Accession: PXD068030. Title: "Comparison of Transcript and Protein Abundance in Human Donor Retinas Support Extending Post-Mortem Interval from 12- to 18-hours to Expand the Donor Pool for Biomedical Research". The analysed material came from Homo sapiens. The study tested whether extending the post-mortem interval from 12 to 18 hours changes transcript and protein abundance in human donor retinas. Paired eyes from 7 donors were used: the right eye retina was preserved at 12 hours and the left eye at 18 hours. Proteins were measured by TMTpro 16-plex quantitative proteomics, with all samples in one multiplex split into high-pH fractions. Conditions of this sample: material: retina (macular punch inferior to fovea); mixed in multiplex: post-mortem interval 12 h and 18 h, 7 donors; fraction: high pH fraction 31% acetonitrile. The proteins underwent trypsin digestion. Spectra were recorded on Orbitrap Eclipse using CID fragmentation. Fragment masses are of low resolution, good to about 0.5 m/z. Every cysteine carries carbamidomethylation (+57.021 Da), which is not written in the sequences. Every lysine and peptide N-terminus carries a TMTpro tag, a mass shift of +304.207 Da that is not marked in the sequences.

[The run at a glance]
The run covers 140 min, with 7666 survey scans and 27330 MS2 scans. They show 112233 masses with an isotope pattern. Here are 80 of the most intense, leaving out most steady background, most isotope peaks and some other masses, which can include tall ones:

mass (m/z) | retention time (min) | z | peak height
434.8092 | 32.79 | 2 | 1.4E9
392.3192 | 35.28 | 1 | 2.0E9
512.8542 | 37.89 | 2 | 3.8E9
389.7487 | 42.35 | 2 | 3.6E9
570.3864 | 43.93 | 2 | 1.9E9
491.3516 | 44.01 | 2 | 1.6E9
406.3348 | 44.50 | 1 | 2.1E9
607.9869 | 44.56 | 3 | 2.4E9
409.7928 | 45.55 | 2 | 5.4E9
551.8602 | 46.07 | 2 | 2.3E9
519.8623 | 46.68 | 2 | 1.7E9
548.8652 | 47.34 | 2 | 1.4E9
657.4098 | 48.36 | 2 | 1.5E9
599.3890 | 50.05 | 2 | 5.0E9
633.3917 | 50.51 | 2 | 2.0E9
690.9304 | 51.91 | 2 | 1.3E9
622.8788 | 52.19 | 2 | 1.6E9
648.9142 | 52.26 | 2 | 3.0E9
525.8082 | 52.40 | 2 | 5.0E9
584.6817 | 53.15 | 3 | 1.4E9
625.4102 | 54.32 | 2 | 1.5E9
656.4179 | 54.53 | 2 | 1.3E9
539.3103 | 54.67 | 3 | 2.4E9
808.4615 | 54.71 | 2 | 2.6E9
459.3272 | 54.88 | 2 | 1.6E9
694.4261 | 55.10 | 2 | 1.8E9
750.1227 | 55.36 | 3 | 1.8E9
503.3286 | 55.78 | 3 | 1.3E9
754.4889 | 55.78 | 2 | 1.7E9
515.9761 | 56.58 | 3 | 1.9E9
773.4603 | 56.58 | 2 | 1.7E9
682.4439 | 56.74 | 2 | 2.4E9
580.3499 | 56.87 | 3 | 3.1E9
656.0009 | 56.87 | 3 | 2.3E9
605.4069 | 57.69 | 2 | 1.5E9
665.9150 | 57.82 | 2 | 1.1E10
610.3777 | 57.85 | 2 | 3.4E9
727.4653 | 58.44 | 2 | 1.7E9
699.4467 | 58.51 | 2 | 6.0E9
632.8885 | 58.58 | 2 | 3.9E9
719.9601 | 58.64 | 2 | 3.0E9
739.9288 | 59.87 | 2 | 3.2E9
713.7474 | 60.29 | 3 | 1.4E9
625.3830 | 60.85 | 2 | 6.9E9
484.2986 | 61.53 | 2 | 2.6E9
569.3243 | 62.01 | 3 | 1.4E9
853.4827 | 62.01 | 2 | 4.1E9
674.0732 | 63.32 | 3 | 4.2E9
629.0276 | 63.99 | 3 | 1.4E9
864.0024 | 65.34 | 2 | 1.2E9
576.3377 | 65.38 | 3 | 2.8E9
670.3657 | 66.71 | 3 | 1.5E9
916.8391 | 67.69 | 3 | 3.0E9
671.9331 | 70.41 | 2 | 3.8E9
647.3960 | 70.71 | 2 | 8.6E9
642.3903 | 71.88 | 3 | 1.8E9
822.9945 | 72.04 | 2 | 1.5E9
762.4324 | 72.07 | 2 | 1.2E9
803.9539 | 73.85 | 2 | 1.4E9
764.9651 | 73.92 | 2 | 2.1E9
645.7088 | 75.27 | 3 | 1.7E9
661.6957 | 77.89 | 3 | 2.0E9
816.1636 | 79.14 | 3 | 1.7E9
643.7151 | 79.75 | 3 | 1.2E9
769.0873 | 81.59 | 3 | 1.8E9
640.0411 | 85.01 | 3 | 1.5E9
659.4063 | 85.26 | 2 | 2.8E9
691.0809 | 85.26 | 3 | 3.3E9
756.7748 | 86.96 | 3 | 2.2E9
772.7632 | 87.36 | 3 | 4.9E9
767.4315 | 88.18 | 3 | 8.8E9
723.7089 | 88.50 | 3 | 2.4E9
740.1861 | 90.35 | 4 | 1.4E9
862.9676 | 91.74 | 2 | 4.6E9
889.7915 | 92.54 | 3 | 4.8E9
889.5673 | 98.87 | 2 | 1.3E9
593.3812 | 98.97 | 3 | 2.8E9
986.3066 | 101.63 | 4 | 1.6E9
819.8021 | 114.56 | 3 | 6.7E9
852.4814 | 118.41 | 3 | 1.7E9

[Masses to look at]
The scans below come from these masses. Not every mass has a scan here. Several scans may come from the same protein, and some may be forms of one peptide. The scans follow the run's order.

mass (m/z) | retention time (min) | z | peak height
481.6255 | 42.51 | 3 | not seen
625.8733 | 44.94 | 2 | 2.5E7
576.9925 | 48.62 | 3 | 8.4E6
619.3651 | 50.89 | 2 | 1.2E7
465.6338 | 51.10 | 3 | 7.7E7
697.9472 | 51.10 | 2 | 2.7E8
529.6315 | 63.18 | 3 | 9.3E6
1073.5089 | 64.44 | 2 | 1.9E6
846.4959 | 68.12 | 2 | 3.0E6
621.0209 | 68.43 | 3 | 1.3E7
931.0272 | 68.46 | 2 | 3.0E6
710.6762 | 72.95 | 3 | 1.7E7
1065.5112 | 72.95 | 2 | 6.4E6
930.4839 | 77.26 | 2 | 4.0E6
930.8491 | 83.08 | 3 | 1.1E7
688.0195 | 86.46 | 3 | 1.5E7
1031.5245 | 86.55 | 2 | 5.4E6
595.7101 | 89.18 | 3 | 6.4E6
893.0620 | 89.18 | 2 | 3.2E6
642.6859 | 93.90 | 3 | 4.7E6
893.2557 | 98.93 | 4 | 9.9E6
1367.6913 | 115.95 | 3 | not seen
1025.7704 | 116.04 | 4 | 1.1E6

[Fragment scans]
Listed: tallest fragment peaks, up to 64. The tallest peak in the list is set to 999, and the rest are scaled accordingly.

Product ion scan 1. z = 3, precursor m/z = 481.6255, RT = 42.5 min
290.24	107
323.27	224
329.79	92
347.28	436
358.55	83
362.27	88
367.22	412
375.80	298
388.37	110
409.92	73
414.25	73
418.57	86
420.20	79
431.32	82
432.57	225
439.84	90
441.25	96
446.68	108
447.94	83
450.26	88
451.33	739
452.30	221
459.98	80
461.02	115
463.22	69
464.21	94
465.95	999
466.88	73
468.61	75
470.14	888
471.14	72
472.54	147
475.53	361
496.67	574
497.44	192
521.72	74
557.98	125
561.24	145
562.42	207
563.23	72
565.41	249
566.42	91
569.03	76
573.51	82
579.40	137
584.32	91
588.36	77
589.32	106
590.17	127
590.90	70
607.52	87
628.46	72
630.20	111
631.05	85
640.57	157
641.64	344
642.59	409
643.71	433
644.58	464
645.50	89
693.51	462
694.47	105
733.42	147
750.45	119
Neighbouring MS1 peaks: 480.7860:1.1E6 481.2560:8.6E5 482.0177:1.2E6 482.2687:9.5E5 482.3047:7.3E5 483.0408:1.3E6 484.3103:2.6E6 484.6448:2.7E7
First choice: FIQGNQK
Probability: 99%
Assigned peaks: 451.33 [y1] | 579.40 [y2] | 439.84 [y5++] | 565.41 [b2] | 562.42 [y2-NH3] | 347.28 [y3++ or b3++] | 375.80 [y4++ or b4++] | 496.67 [y6++ or b6++] | 693.51 [y3 or b3] | 750.45 [y4 or b4] | 563.23 [y2-NH3 13C] | 566.42 [b2 13C]

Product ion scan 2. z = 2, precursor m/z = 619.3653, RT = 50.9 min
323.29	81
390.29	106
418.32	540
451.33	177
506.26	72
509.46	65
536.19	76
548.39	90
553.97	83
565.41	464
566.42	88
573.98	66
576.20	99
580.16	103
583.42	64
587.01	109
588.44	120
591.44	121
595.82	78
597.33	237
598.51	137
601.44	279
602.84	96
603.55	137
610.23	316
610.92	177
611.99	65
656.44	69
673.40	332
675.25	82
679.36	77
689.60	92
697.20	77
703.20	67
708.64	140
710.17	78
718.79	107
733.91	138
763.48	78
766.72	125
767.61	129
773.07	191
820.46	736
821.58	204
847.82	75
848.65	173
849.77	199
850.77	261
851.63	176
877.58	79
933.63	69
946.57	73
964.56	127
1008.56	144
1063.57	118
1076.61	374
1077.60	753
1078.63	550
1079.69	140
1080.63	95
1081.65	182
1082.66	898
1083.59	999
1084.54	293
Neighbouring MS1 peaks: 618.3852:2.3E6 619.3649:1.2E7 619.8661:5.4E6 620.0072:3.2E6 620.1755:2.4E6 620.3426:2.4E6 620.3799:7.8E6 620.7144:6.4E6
First choice: LFPTGGSVR
Probability: 99%
Assigned peaks: 576.20 [y6] | 673.40 [y7] | 820.46 [y8] | 565.41 [b2] | 763.48 [b4] | 877.58 [b6] | 964.56 [b7] | 1063.57 [b8] | 656.44 [y7-NH3] | 946.57 [b7-H2O] | 390.29 [a1] | 418.32 [b1 or y4] | 610.23 [parent-H2O++] | 566.42 [b2 13C] | 821.58 [y8 13C]

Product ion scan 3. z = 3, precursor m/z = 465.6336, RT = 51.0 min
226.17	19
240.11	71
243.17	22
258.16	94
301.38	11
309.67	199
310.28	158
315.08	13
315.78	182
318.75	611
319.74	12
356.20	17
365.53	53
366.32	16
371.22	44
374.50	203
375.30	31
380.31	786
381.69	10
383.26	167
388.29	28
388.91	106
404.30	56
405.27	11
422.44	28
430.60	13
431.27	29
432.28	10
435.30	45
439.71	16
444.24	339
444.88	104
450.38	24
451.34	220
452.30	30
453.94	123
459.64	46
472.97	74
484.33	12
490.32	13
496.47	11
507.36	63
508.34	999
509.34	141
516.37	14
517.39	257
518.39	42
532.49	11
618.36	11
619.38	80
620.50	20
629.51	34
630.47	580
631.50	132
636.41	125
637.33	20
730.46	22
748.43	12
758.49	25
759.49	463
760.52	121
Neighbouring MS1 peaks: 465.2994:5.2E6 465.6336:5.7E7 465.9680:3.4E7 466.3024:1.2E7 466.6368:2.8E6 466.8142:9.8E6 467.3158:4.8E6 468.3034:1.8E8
First choice: VLLEQGK
Probability: 99%
Assigned peaks: 451.34 [y1] | 508.34 [y2] | 636.41 [y3] | 318.75 [y3++] | 383.26 [y4++] | 404.30 [b1] | 517.39 [b2] | 630.47 [b3] | 759.49 [b4] | 380.31 [b4++] | 444.24 [b5++] | 472.97 [b6++] | 619.38 [y3-NH3] | 371.22 [b4-H2O++] | 435.30 [b5-H2O++] | 405.27 [b1 13C] | 452.30 [y1 13C] | 509.34 [y2 13C] | 518.39 [b2 13C] | 620.50 [y3-NH3 13C] | 631.50 [b3 13C] | 637.33 [y3 13C] | 760.52 [b4 13C]

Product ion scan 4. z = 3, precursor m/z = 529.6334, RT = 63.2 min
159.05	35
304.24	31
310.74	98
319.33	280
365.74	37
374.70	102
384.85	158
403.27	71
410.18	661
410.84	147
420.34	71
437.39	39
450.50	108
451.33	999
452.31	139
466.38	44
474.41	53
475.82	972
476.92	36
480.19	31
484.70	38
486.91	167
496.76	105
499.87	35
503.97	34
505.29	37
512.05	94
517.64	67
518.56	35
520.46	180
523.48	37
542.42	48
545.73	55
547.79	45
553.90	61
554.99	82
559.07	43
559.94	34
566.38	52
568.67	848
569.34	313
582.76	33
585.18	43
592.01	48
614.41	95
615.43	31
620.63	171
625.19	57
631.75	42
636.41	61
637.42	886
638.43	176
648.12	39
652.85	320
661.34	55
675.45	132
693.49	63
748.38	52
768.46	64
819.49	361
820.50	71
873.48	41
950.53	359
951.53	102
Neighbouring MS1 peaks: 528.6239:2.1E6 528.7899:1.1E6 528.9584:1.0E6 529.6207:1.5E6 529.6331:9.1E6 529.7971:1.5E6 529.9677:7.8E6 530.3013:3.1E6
First choice: DLSQAMWK
Probability: 99%
Assigned peaks: 451.33 [y1] | 637.42 [y2] | 319.33 [y2++] | 768.46 [y3] | 384.85 [y3++] | 748.38 [b4] | 374.70 [b4++] | 819.49 [b5] | 410.18 [b5++] | 950.53 [b6] | 475.82 [b6++] | 568.67 [b7++] | 365.74 [b4-H2O++] | 505.29 [a2] | 159.05 [immonium W] | 452.31 [y1 13C] | 638.43 [y2 13C] | 820.50 [b5 13C] | 951.53 [b6 13C]

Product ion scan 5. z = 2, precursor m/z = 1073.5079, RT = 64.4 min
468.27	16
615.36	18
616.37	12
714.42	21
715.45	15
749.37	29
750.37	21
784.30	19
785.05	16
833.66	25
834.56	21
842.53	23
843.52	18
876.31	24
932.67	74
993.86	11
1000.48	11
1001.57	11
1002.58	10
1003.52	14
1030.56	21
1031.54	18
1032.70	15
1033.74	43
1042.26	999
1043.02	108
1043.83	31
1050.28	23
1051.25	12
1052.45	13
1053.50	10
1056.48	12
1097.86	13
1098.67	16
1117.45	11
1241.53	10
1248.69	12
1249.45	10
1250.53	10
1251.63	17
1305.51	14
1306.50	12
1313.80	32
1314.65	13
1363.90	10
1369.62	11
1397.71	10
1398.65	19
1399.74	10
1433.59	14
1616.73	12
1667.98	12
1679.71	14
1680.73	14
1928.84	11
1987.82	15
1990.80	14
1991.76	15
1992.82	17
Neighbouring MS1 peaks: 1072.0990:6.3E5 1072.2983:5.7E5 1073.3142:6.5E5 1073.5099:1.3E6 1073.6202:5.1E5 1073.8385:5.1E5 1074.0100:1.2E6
First choice: YFVQGMGYM(+15.99)PSASMTR
Probability: 80%
Alternatives: YFVQGM(+15.99)GYMPSASMTR (prob. 5%)
Same sequence; the site is what is uncertain.
Assigned peaks for the first candidate: 749.37 [y7] | 714.42 [b3] | 842.53 [b4] | 1030.56 [b6] | 1397.71 [b9]

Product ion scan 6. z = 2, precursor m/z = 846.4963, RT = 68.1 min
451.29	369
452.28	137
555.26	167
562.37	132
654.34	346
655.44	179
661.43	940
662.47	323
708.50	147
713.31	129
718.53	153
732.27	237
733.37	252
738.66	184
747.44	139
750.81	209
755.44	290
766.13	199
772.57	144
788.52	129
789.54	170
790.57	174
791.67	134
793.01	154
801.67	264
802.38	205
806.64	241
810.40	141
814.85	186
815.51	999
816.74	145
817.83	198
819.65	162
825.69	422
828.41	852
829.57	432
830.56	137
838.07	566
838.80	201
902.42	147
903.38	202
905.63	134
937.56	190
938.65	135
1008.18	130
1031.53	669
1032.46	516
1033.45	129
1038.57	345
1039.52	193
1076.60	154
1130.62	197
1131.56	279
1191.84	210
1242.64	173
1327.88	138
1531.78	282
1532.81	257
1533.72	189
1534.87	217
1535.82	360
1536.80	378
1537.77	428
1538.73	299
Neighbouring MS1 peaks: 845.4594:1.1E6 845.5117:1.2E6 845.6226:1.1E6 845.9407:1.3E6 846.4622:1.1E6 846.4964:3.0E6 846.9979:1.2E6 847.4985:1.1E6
First choice: SYVTFEPLK
Probability: 99%
Assigned peaks: 451.29 [y1] | 661.43 [y3] | 790.57 [y4] | 937.56 [y5] | 1038.57 [y6] | 555.26 [b2] | 654.34 [b3] | 755.44 [b4] | 902.42 [b5] | 1031.53 [b6] | 452.28 [y1 13C] | 655.44 [b3 13C] | 662.47 [y3 13C] | 938.65 [y5 13C] | 1032.46 [b6 13C] | 1039.52 [y6 13C]

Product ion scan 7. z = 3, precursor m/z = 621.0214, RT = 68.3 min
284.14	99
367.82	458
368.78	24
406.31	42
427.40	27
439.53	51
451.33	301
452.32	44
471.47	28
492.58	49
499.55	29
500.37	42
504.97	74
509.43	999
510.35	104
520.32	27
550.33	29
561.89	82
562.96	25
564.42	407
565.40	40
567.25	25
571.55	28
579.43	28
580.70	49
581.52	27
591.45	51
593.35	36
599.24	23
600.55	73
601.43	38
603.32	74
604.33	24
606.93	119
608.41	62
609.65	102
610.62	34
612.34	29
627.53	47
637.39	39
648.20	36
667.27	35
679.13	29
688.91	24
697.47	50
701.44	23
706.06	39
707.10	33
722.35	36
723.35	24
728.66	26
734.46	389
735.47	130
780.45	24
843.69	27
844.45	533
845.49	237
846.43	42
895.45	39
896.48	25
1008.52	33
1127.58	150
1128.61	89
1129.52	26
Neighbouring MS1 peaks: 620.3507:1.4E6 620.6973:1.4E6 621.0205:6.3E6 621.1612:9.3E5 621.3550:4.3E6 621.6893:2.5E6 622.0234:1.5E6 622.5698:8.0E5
First choice: TPPPFPGEPWK
Probability: 99%
Assigned peaks: 451.33 [y1] | 637.39 [y2] | 734.46 [y3] | 367.82 [y3++] | 509.43 [y6++] | 406.31 [b1] | 697.47 [b4] | 844.45 [b5] | 1127.58 [b8] | 564.42 [b8++] | 452.32 [y1 13C] | 735.47 [y3 13C] | 1128.61 [b8 13C]

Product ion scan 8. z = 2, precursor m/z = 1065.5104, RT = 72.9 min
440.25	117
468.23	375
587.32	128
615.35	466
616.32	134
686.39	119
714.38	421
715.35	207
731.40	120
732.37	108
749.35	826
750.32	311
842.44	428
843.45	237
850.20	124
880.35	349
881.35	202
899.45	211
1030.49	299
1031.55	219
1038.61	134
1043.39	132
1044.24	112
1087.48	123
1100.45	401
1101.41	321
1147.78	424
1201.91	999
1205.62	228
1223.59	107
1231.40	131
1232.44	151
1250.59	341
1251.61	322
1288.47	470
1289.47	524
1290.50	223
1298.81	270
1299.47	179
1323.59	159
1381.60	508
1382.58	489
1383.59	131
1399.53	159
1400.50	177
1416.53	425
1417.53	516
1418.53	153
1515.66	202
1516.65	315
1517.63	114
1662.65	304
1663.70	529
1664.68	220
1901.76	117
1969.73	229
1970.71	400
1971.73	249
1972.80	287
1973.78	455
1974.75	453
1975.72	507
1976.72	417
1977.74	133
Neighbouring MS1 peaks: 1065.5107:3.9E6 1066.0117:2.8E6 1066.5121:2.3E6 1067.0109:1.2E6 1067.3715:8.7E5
First choice: YFVQGMGYMPSASMTR
Probability: 99%
Assigned peaks: 749.35 [y7] | 880.35 [y8] | 1043.39 [y9] | 1100.45 [y10] | 1231.40 [y11] | 1288.47 [y12] | 1416.53 [y13] | 1515.66 [y14] | 1662.65 [y15] | 468.23 [b1] | 615.35 [b2] | 714.38 [b3] | 842.44 [b4] | 899.45 [b5] | 1030.49 [b6] | 1087.48 [b7] | 1250.59 [b8] | 1381.60 [b9] | 731.40 [y7-H2O] | 1399.53 [y13-NH3] | 440.25 [a1] | 587.32 [a2] | 686.39 [a3] | 616.32 [b2 13C] | 715.35 [b3 13C] | 750.32 [y7 13C] | 843.45 [b4 13C] | 1031.55 [b6 13C] | 1101.41 [y10 13C] | 1251.61 [b8 13C] | 1382.58 [b9 13C]

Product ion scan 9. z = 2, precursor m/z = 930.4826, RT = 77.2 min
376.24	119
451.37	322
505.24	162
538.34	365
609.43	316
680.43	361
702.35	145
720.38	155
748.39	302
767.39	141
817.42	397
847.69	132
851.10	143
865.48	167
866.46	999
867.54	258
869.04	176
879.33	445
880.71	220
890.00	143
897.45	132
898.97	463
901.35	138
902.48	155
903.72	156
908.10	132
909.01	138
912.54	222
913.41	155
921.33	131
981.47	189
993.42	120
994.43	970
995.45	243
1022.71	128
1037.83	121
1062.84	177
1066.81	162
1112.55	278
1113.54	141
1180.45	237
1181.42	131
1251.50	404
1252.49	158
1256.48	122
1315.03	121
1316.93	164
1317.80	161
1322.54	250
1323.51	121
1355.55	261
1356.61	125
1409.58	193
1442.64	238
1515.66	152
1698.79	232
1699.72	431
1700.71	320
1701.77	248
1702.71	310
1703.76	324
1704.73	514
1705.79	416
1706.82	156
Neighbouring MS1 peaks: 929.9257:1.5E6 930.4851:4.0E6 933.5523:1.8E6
First choice: AEGWMDWAASK
Probability: 99%
Assigned peaks: 451.37 [y1] | 538.34 [y2] | 609.43 [y3] | 680.43 [y4] | 866.46 [y5] | 981.47 [y6] | 1112.55 [y7] | 1355.55 [y9] | 376.24 [b1] | 505.24 [b2] | 748.39 [b4] | 879.33 [b5] | 994.43 [b6] | 1180.45 [b7] | 1251.50 [b8] | 1322.54 [b9] | 1409.58 [b10] | 720.38 [a4] | 921.33 [parent-H2O++] | 867.54 [y5 13C] | 995.45 [b6 13C] | 1113.54 [y7 13C] | 1181.42 [b7 13C] | 1252.49 [b8 13C] | 1323.51 [b9 13C] | 1356.61 [y9 13C]

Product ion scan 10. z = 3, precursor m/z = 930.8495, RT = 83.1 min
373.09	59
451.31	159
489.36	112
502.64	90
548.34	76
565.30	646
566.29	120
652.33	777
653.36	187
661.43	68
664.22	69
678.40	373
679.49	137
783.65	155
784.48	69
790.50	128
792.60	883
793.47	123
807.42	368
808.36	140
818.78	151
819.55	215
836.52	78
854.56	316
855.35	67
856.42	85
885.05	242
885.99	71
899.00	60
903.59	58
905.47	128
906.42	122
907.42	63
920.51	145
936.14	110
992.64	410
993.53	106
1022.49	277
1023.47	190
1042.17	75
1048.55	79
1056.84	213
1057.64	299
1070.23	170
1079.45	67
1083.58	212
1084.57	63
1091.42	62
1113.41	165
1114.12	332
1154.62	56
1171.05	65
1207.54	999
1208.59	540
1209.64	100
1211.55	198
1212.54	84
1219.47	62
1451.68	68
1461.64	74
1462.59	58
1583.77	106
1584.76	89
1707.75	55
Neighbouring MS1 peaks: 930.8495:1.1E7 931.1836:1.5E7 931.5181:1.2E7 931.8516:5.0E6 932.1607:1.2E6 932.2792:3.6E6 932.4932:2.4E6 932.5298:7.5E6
First choice: ALYPSSVGQPFQGAYLEINK
Probability: 99%
Assigned peaks: 451.31 [y1] | 565.30 [y2] | 678.40 [y3] | 807.42 [y4] | 920.51 [y5] | 1083.58 [y6] | 1154.62 [y7] | 1211.55 [y8] | 1583.77 [y11] | 792.60 [y11++] | 856.42 [y12++] | 885.05 [y13++] | 1070.23 [y17++] | 489.36 [b2] | 652.33 [b3] | 836.52 [b5] | 1022.49 [b7] | 1079.45 [b8] | 1207.54 [b9] | 1451.68 [b11] | 790.50 [b12++] | 818.78 [b13++] | 1707.75 [b14] | 854.56 [b14++] | 936.14 [b15++] | 992.64 [b16++] | 1056.84 [b17++] | 1113.41 [b18++] | 1171.05 [b19++] | 548.34 [y2-NH3] | 903.59 [y5-NH3] | 905.47 [b6-H2O] | 566.29 [y2 13C] | 653.36 [b3 13C] | 679.49 [y3 13C] | 808.36 [y4 13C] | 1023.47 [b7 13C] | 1084.57 [y6 13C] | 1208.59 [b9 13C] | 1212.54 [y8 13C] | 1584.76 [y11 13C]

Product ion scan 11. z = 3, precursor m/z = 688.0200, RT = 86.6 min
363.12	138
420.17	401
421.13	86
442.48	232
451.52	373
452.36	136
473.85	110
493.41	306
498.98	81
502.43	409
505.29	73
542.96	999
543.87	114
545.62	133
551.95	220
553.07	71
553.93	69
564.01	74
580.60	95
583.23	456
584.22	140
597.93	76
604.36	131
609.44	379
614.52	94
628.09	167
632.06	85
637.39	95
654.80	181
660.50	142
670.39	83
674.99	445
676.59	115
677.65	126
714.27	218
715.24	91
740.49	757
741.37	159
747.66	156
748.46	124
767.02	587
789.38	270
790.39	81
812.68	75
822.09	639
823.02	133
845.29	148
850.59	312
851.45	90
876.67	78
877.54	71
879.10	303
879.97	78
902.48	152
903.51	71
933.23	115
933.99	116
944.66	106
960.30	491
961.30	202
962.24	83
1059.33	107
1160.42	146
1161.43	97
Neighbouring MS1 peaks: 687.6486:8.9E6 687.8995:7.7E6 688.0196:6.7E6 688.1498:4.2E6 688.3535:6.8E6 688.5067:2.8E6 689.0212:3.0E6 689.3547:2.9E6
First choice: TVVGQITVDMMYGGMR
Probability: 99%
Assigned peaks: 363.12 [y3] | 420.17 [y4] | 583.23 [y5] | 714.27 [y6] | 845.29 [y7] | 960.30 [y8] | 1059.33 [y9] | 1160.42 [y10] | 580.60 [y10++] | 637.39 [y11++] | 505.29 [b2] | 604.36 [b3] | 789.38 [b5] | 902.48 [b6] | 502.43 [b7++] | 551.95 [b8++] | 609.44 [b9++] | 674.99 [b10++] | 740.49 [b11++] | 822.09 [b12++] | 850.59 [b13++] | 879.10 [b14++] | 944.66 [b15++] | 542.96 [b8-H2O++] | 421.13 [y4 13C] | 584.22 [y5 13C] | 715.24 [y6 13C] | 790.39 [b5 13C] | 903.51 [b6 13C] | 961.30 [y8 13C] | 1161.43 [y10 13C]

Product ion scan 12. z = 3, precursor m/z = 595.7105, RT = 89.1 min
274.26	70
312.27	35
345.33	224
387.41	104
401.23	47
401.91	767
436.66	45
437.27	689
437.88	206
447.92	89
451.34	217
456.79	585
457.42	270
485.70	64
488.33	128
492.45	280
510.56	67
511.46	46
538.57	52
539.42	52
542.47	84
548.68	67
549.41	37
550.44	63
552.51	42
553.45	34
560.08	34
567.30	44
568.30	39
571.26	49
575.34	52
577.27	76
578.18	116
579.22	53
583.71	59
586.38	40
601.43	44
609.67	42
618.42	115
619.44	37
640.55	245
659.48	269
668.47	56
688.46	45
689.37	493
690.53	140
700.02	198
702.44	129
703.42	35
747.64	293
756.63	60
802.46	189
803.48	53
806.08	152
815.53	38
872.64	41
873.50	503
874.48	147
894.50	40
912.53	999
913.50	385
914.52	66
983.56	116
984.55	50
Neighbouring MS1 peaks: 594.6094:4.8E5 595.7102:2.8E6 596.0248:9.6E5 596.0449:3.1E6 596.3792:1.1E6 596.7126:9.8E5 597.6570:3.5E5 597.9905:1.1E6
First choice: AEIAIAPLTITLVR
Probability: 99%
Assigned peaks: 274.26 [y2] | 488.33 [y4] | 601.43 [y5] | 702.44 [y6] | 815.53 [y7] | 912.53 [y8] | 456.79 [y8++] | 983.56 [y9] | 492.45 [y9++] | 618.42 [b3] | 689.37 [b4] | 345.33 [b4++] | 802.46 [b5] | 401.91 [b5++] | 873.50 [b6] | 437.27 [b6++] | 542.47 [b8++] | 700.02 [b11++] | 756.63 [b12++] | 806.08 [b13++] | 894.50 [y8-H2O] | 447.92 [y8-H2O++] | 640.55 [b10-H2O++] | 747.64 [b12-H2O++] | 619.44 [b3 13C] | 690.53 [b4 13C] | 703.42 [y6 13C] | 803.48 [b5 13C] | 874.48 [b6 13C] | 913.50 [y8 13C] | 984.55 [y9 13C]

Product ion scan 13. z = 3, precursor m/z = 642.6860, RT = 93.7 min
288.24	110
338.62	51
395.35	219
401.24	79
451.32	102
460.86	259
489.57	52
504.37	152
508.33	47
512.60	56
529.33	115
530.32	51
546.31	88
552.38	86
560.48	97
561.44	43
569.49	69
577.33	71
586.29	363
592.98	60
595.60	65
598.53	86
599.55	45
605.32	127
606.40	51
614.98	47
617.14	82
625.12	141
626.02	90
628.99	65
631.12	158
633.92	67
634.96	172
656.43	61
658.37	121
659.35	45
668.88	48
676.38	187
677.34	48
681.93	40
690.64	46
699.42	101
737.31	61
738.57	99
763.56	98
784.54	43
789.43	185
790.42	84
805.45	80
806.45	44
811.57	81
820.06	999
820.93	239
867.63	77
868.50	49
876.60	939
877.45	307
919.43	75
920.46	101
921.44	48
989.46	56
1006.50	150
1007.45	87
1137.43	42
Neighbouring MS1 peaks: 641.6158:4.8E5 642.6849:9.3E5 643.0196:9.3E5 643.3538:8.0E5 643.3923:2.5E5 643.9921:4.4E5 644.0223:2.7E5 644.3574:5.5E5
First choice: GSGVALMSNFEQLLR
Probability: 99%
Assigned peaks: 288.24 [y2] | 401.24 [y3] | 529.33 [y4] | 658.37 [y5] | 805.45 [y6] | 919.43 [y7] | 1006.50 [y8] | 1137.43 [y9] | 569.49 [y9++] | 605.32 [b4] | 676.38 [b5] | 789.43 [b6] | 395.35 [b6++] | 920.46 [b7] | 460.86 [b7++] | 504.37 [b8++] | 634.96 [b10++] | 699.42 [b11++] | 763.56 [b12++] | 820.06 [b13++] | 876.60 [b14++] | 451.32 [y7-H2O++] | 552.38 [b9-H2O++] | 577.33 [a4] | 530.32 [y4 13C] | 606.40 [b4 13C] | 659.35 [y5 13C] | 677.34 [b5 13C] | 790.42 [b6 13C] | 806.45 [y6 13C] | 921.44 [b7 13C]

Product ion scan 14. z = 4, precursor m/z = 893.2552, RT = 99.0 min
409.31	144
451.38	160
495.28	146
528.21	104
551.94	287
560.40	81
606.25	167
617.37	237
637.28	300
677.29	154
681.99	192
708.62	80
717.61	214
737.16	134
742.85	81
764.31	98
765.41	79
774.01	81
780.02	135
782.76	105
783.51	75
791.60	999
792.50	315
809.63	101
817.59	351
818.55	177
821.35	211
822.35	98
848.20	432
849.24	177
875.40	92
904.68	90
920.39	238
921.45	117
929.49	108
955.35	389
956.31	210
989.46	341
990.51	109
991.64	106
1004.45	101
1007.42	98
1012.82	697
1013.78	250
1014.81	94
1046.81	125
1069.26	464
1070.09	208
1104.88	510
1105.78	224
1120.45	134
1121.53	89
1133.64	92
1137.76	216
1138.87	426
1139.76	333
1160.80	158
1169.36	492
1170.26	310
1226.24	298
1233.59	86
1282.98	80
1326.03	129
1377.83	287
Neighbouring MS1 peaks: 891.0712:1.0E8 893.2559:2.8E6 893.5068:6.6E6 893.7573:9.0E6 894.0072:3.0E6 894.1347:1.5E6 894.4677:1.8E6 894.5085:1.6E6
First choice: EGN(+0.98)ASGVSLLEALDTILPPTRPTDKPLR
Probability: 95%
Assigned peaks: 817.59 [y4] | 409.31 [y4++] | 791.60 [y11++] | 848.20 [y12++] | 904.68 [y13++] | 955.35 [y14++] | 637.28 [y14+++] | 1012.82 [y15++] | 1069.26 [y16++] | 1104.88 [y17++] | 1169.36 [y18++] | 780.02 [y18+++] | 1326.03 [y21++] | 606.25 [b3] | 677.29 [b4] | 764.31 [b5] | 821.35 [b6] | 920.39 [b7] | 1007.42 [b8] | 1120.45 [b9] | 1233.59 [b10] | 929.49 [b16-H2O++] | 1133.64 [b20-H2O++] | 818.55 [y4 13C] | 822.35 [b6 13C] | 921.45 [b7 13C] | 1121.53 [b9 13C]

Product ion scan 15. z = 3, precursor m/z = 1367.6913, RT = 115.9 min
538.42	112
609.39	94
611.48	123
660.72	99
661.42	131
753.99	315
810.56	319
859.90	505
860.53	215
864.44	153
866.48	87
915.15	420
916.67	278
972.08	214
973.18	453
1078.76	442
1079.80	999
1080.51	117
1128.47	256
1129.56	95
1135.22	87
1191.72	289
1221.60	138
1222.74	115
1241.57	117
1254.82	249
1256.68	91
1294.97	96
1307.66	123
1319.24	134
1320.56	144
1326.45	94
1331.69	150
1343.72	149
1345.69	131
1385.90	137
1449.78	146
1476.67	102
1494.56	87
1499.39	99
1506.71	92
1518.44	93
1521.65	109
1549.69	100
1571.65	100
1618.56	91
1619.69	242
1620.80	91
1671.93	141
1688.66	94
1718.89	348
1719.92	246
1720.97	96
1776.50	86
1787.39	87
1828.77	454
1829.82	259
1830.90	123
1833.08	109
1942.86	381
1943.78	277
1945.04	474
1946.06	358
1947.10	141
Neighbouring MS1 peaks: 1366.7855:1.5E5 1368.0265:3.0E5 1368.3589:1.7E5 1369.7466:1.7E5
First choice: FALNNPEMVEGLVLINVNPCAEGWM(+15.99)DWAASK selected as M+1
Probability: 95%
Assigned peaks: 538.42 [y2] | 609.39 [y3] | 866.48 [y5] | 1128.47 [y7] | 1571.65 [y11] | 1828.77 [y13] | 915.15 [y13++] | 1942.86 [y14] | 972.08 [y14++] | 1078.76 [y16++] | 1135.22 [y17++] | 1191.72 [y18++] | 1241.57 [y19++] | 1326.45 [y21++] | 864.44 [b5] | 1221.60 [b8] | 1320.56 [b9] | 1449.78 [b10] | 1506.71 [b11] | 753.99 [b11++] | 1619.69 [b12] | 810.56 [b12++] | 1718.89 [b13] | 859.90 [b13++] | 1945.04 [b15] | 973.18 [b15++] | 1079.80 [b17++] | 1129.56 [y7 13C] | 1222.74 [b8 13C] | 1620.80 [b12 13C] | 1719.92 [b13 13C] | 1829.82 [y13 13C] | 1943.78 [y14 13C] | 1946.06 [b15 13C]

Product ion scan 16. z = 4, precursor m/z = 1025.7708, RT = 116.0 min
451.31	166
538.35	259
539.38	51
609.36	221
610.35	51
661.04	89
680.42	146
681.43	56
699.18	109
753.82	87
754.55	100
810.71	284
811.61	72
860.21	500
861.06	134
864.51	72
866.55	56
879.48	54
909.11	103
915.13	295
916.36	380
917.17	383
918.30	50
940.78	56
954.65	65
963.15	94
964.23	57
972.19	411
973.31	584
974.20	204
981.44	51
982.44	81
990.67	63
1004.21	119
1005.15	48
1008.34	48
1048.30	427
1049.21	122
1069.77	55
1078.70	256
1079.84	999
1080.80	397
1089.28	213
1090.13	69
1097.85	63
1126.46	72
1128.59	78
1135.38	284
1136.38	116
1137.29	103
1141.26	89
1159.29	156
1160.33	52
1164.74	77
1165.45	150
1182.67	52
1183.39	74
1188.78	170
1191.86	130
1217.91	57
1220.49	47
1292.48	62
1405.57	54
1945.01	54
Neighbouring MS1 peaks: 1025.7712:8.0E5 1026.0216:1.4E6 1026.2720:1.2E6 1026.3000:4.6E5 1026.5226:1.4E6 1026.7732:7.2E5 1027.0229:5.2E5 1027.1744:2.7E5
Compared with scan 9, this peptide measures about 2240.10 Da heavier. Shared peaks include that scan's y1, y2, y3, y4 and y6.
First choice: FALNNPEMVEGLVLINVNPCAEGWM(+15.99)DWAASK
Probability: 90%
Assigned peaks: 451.31 [y1] | 538.35 [y2] | 609.36 [y3] | 680.42 [y4] | 981.44 [y6] | 1128.59 [y7] | 915.13 [y13++] | 972.19 [y14++] | 1078.70 [y16++] | 1135.38 [y17++] | 1191.86 [y18++] | 864.51 [b5] | 661.04 [b9++] | 753.82 [b11++] | 810.71 [b12++] | 860.21 [b13++] | 916.36 [b14++] | 1945.01 [b15] | 973.31 [b15++] | 1079.84 [b17++] | 1182.67 [y18-H2O++] | 539.38 [y2 13C] | 610.35 [y3 13C] | 681.43 [y4 13C]

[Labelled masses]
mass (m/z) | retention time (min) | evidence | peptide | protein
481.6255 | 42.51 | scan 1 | FIQGNQK | MYO1B
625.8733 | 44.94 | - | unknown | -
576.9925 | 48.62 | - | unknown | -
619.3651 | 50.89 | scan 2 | LFPTGGSVR | LAMA5
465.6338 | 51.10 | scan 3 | VLLEQGK | CS
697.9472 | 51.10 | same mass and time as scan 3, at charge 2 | VLLEQGK | CS
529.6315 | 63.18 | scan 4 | DLSQAMWK | MYO1B
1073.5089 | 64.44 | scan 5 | YFVQGMGYM(+15.99)PSASMTR (site uncertain) | NDRG1
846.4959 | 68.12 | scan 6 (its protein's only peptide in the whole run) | SYVTFEPLK | EGFLAM (rests on one peptide)
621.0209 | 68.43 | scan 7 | TPPPFPGEPWK | HSPB8
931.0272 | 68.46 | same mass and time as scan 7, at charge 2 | TPPPFPGEPWK | HSPB8
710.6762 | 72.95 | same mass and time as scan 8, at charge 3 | YFVQGMGYMPSASMTR | NDRG1
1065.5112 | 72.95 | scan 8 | YFVQGMGYMPSASMTR | NDRG1
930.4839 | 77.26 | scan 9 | AEGWMDWAASK | NDRG1
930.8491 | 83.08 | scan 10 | ALYPSSVGQPFQGAYLEINK | MYO1B
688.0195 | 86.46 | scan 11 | TVVGQITVDMMYGGMR | CS
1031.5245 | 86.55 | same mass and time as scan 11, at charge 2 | TVVGQITVDMMYGGMR | CS
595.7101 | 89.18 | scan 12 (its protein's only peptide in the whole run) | AEIAIAPLTITLVR | GRIA4 (rests on one peptide)
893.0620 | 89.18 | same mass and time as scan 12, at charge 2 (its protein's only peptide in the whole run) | AEIAIAPLTITLVR | GRIA4 (rests on one peptide)
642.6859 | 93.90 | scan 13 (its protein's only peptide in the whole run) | GSGVALMSNFEQLLR | TMEM38A (rests on one peptide)
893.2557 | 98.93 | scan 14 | EGN(+0.98)ASGVSLLEALDTILPPTRPTDKPLR | EEF1A2
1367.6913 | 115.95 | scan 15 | FALNNPEMVEGLVLINVNPCAEGWM(+15.99)DWAASK selected as M+1 | NDRG1
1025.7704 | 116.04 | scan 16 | FALNNPEMVEGLVLINVNPCAEGWM(+15.99)DWAASK | NDRG1

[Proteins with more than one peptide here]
- Scans 1, 4 and 10: 3 peptides of Unconventional myosin-Ib (MYO1B, O43795). These scans cover residues 537-544, 953-972 and 1110-1116 of its 1136 residues.
- Scans 3 and 11: 2 peptides of Citrate synthase, mitochondrial (CS, O75390). These scans cover residues 58-73 and 387-393 of its 466 residues.
- Scans 5, 8, 9, 15 and 16: 3 peptides of Protein NDRG1 (NDRG1, Q92597). These scans cover residues 149-179 and 307-322 of its 394 residues.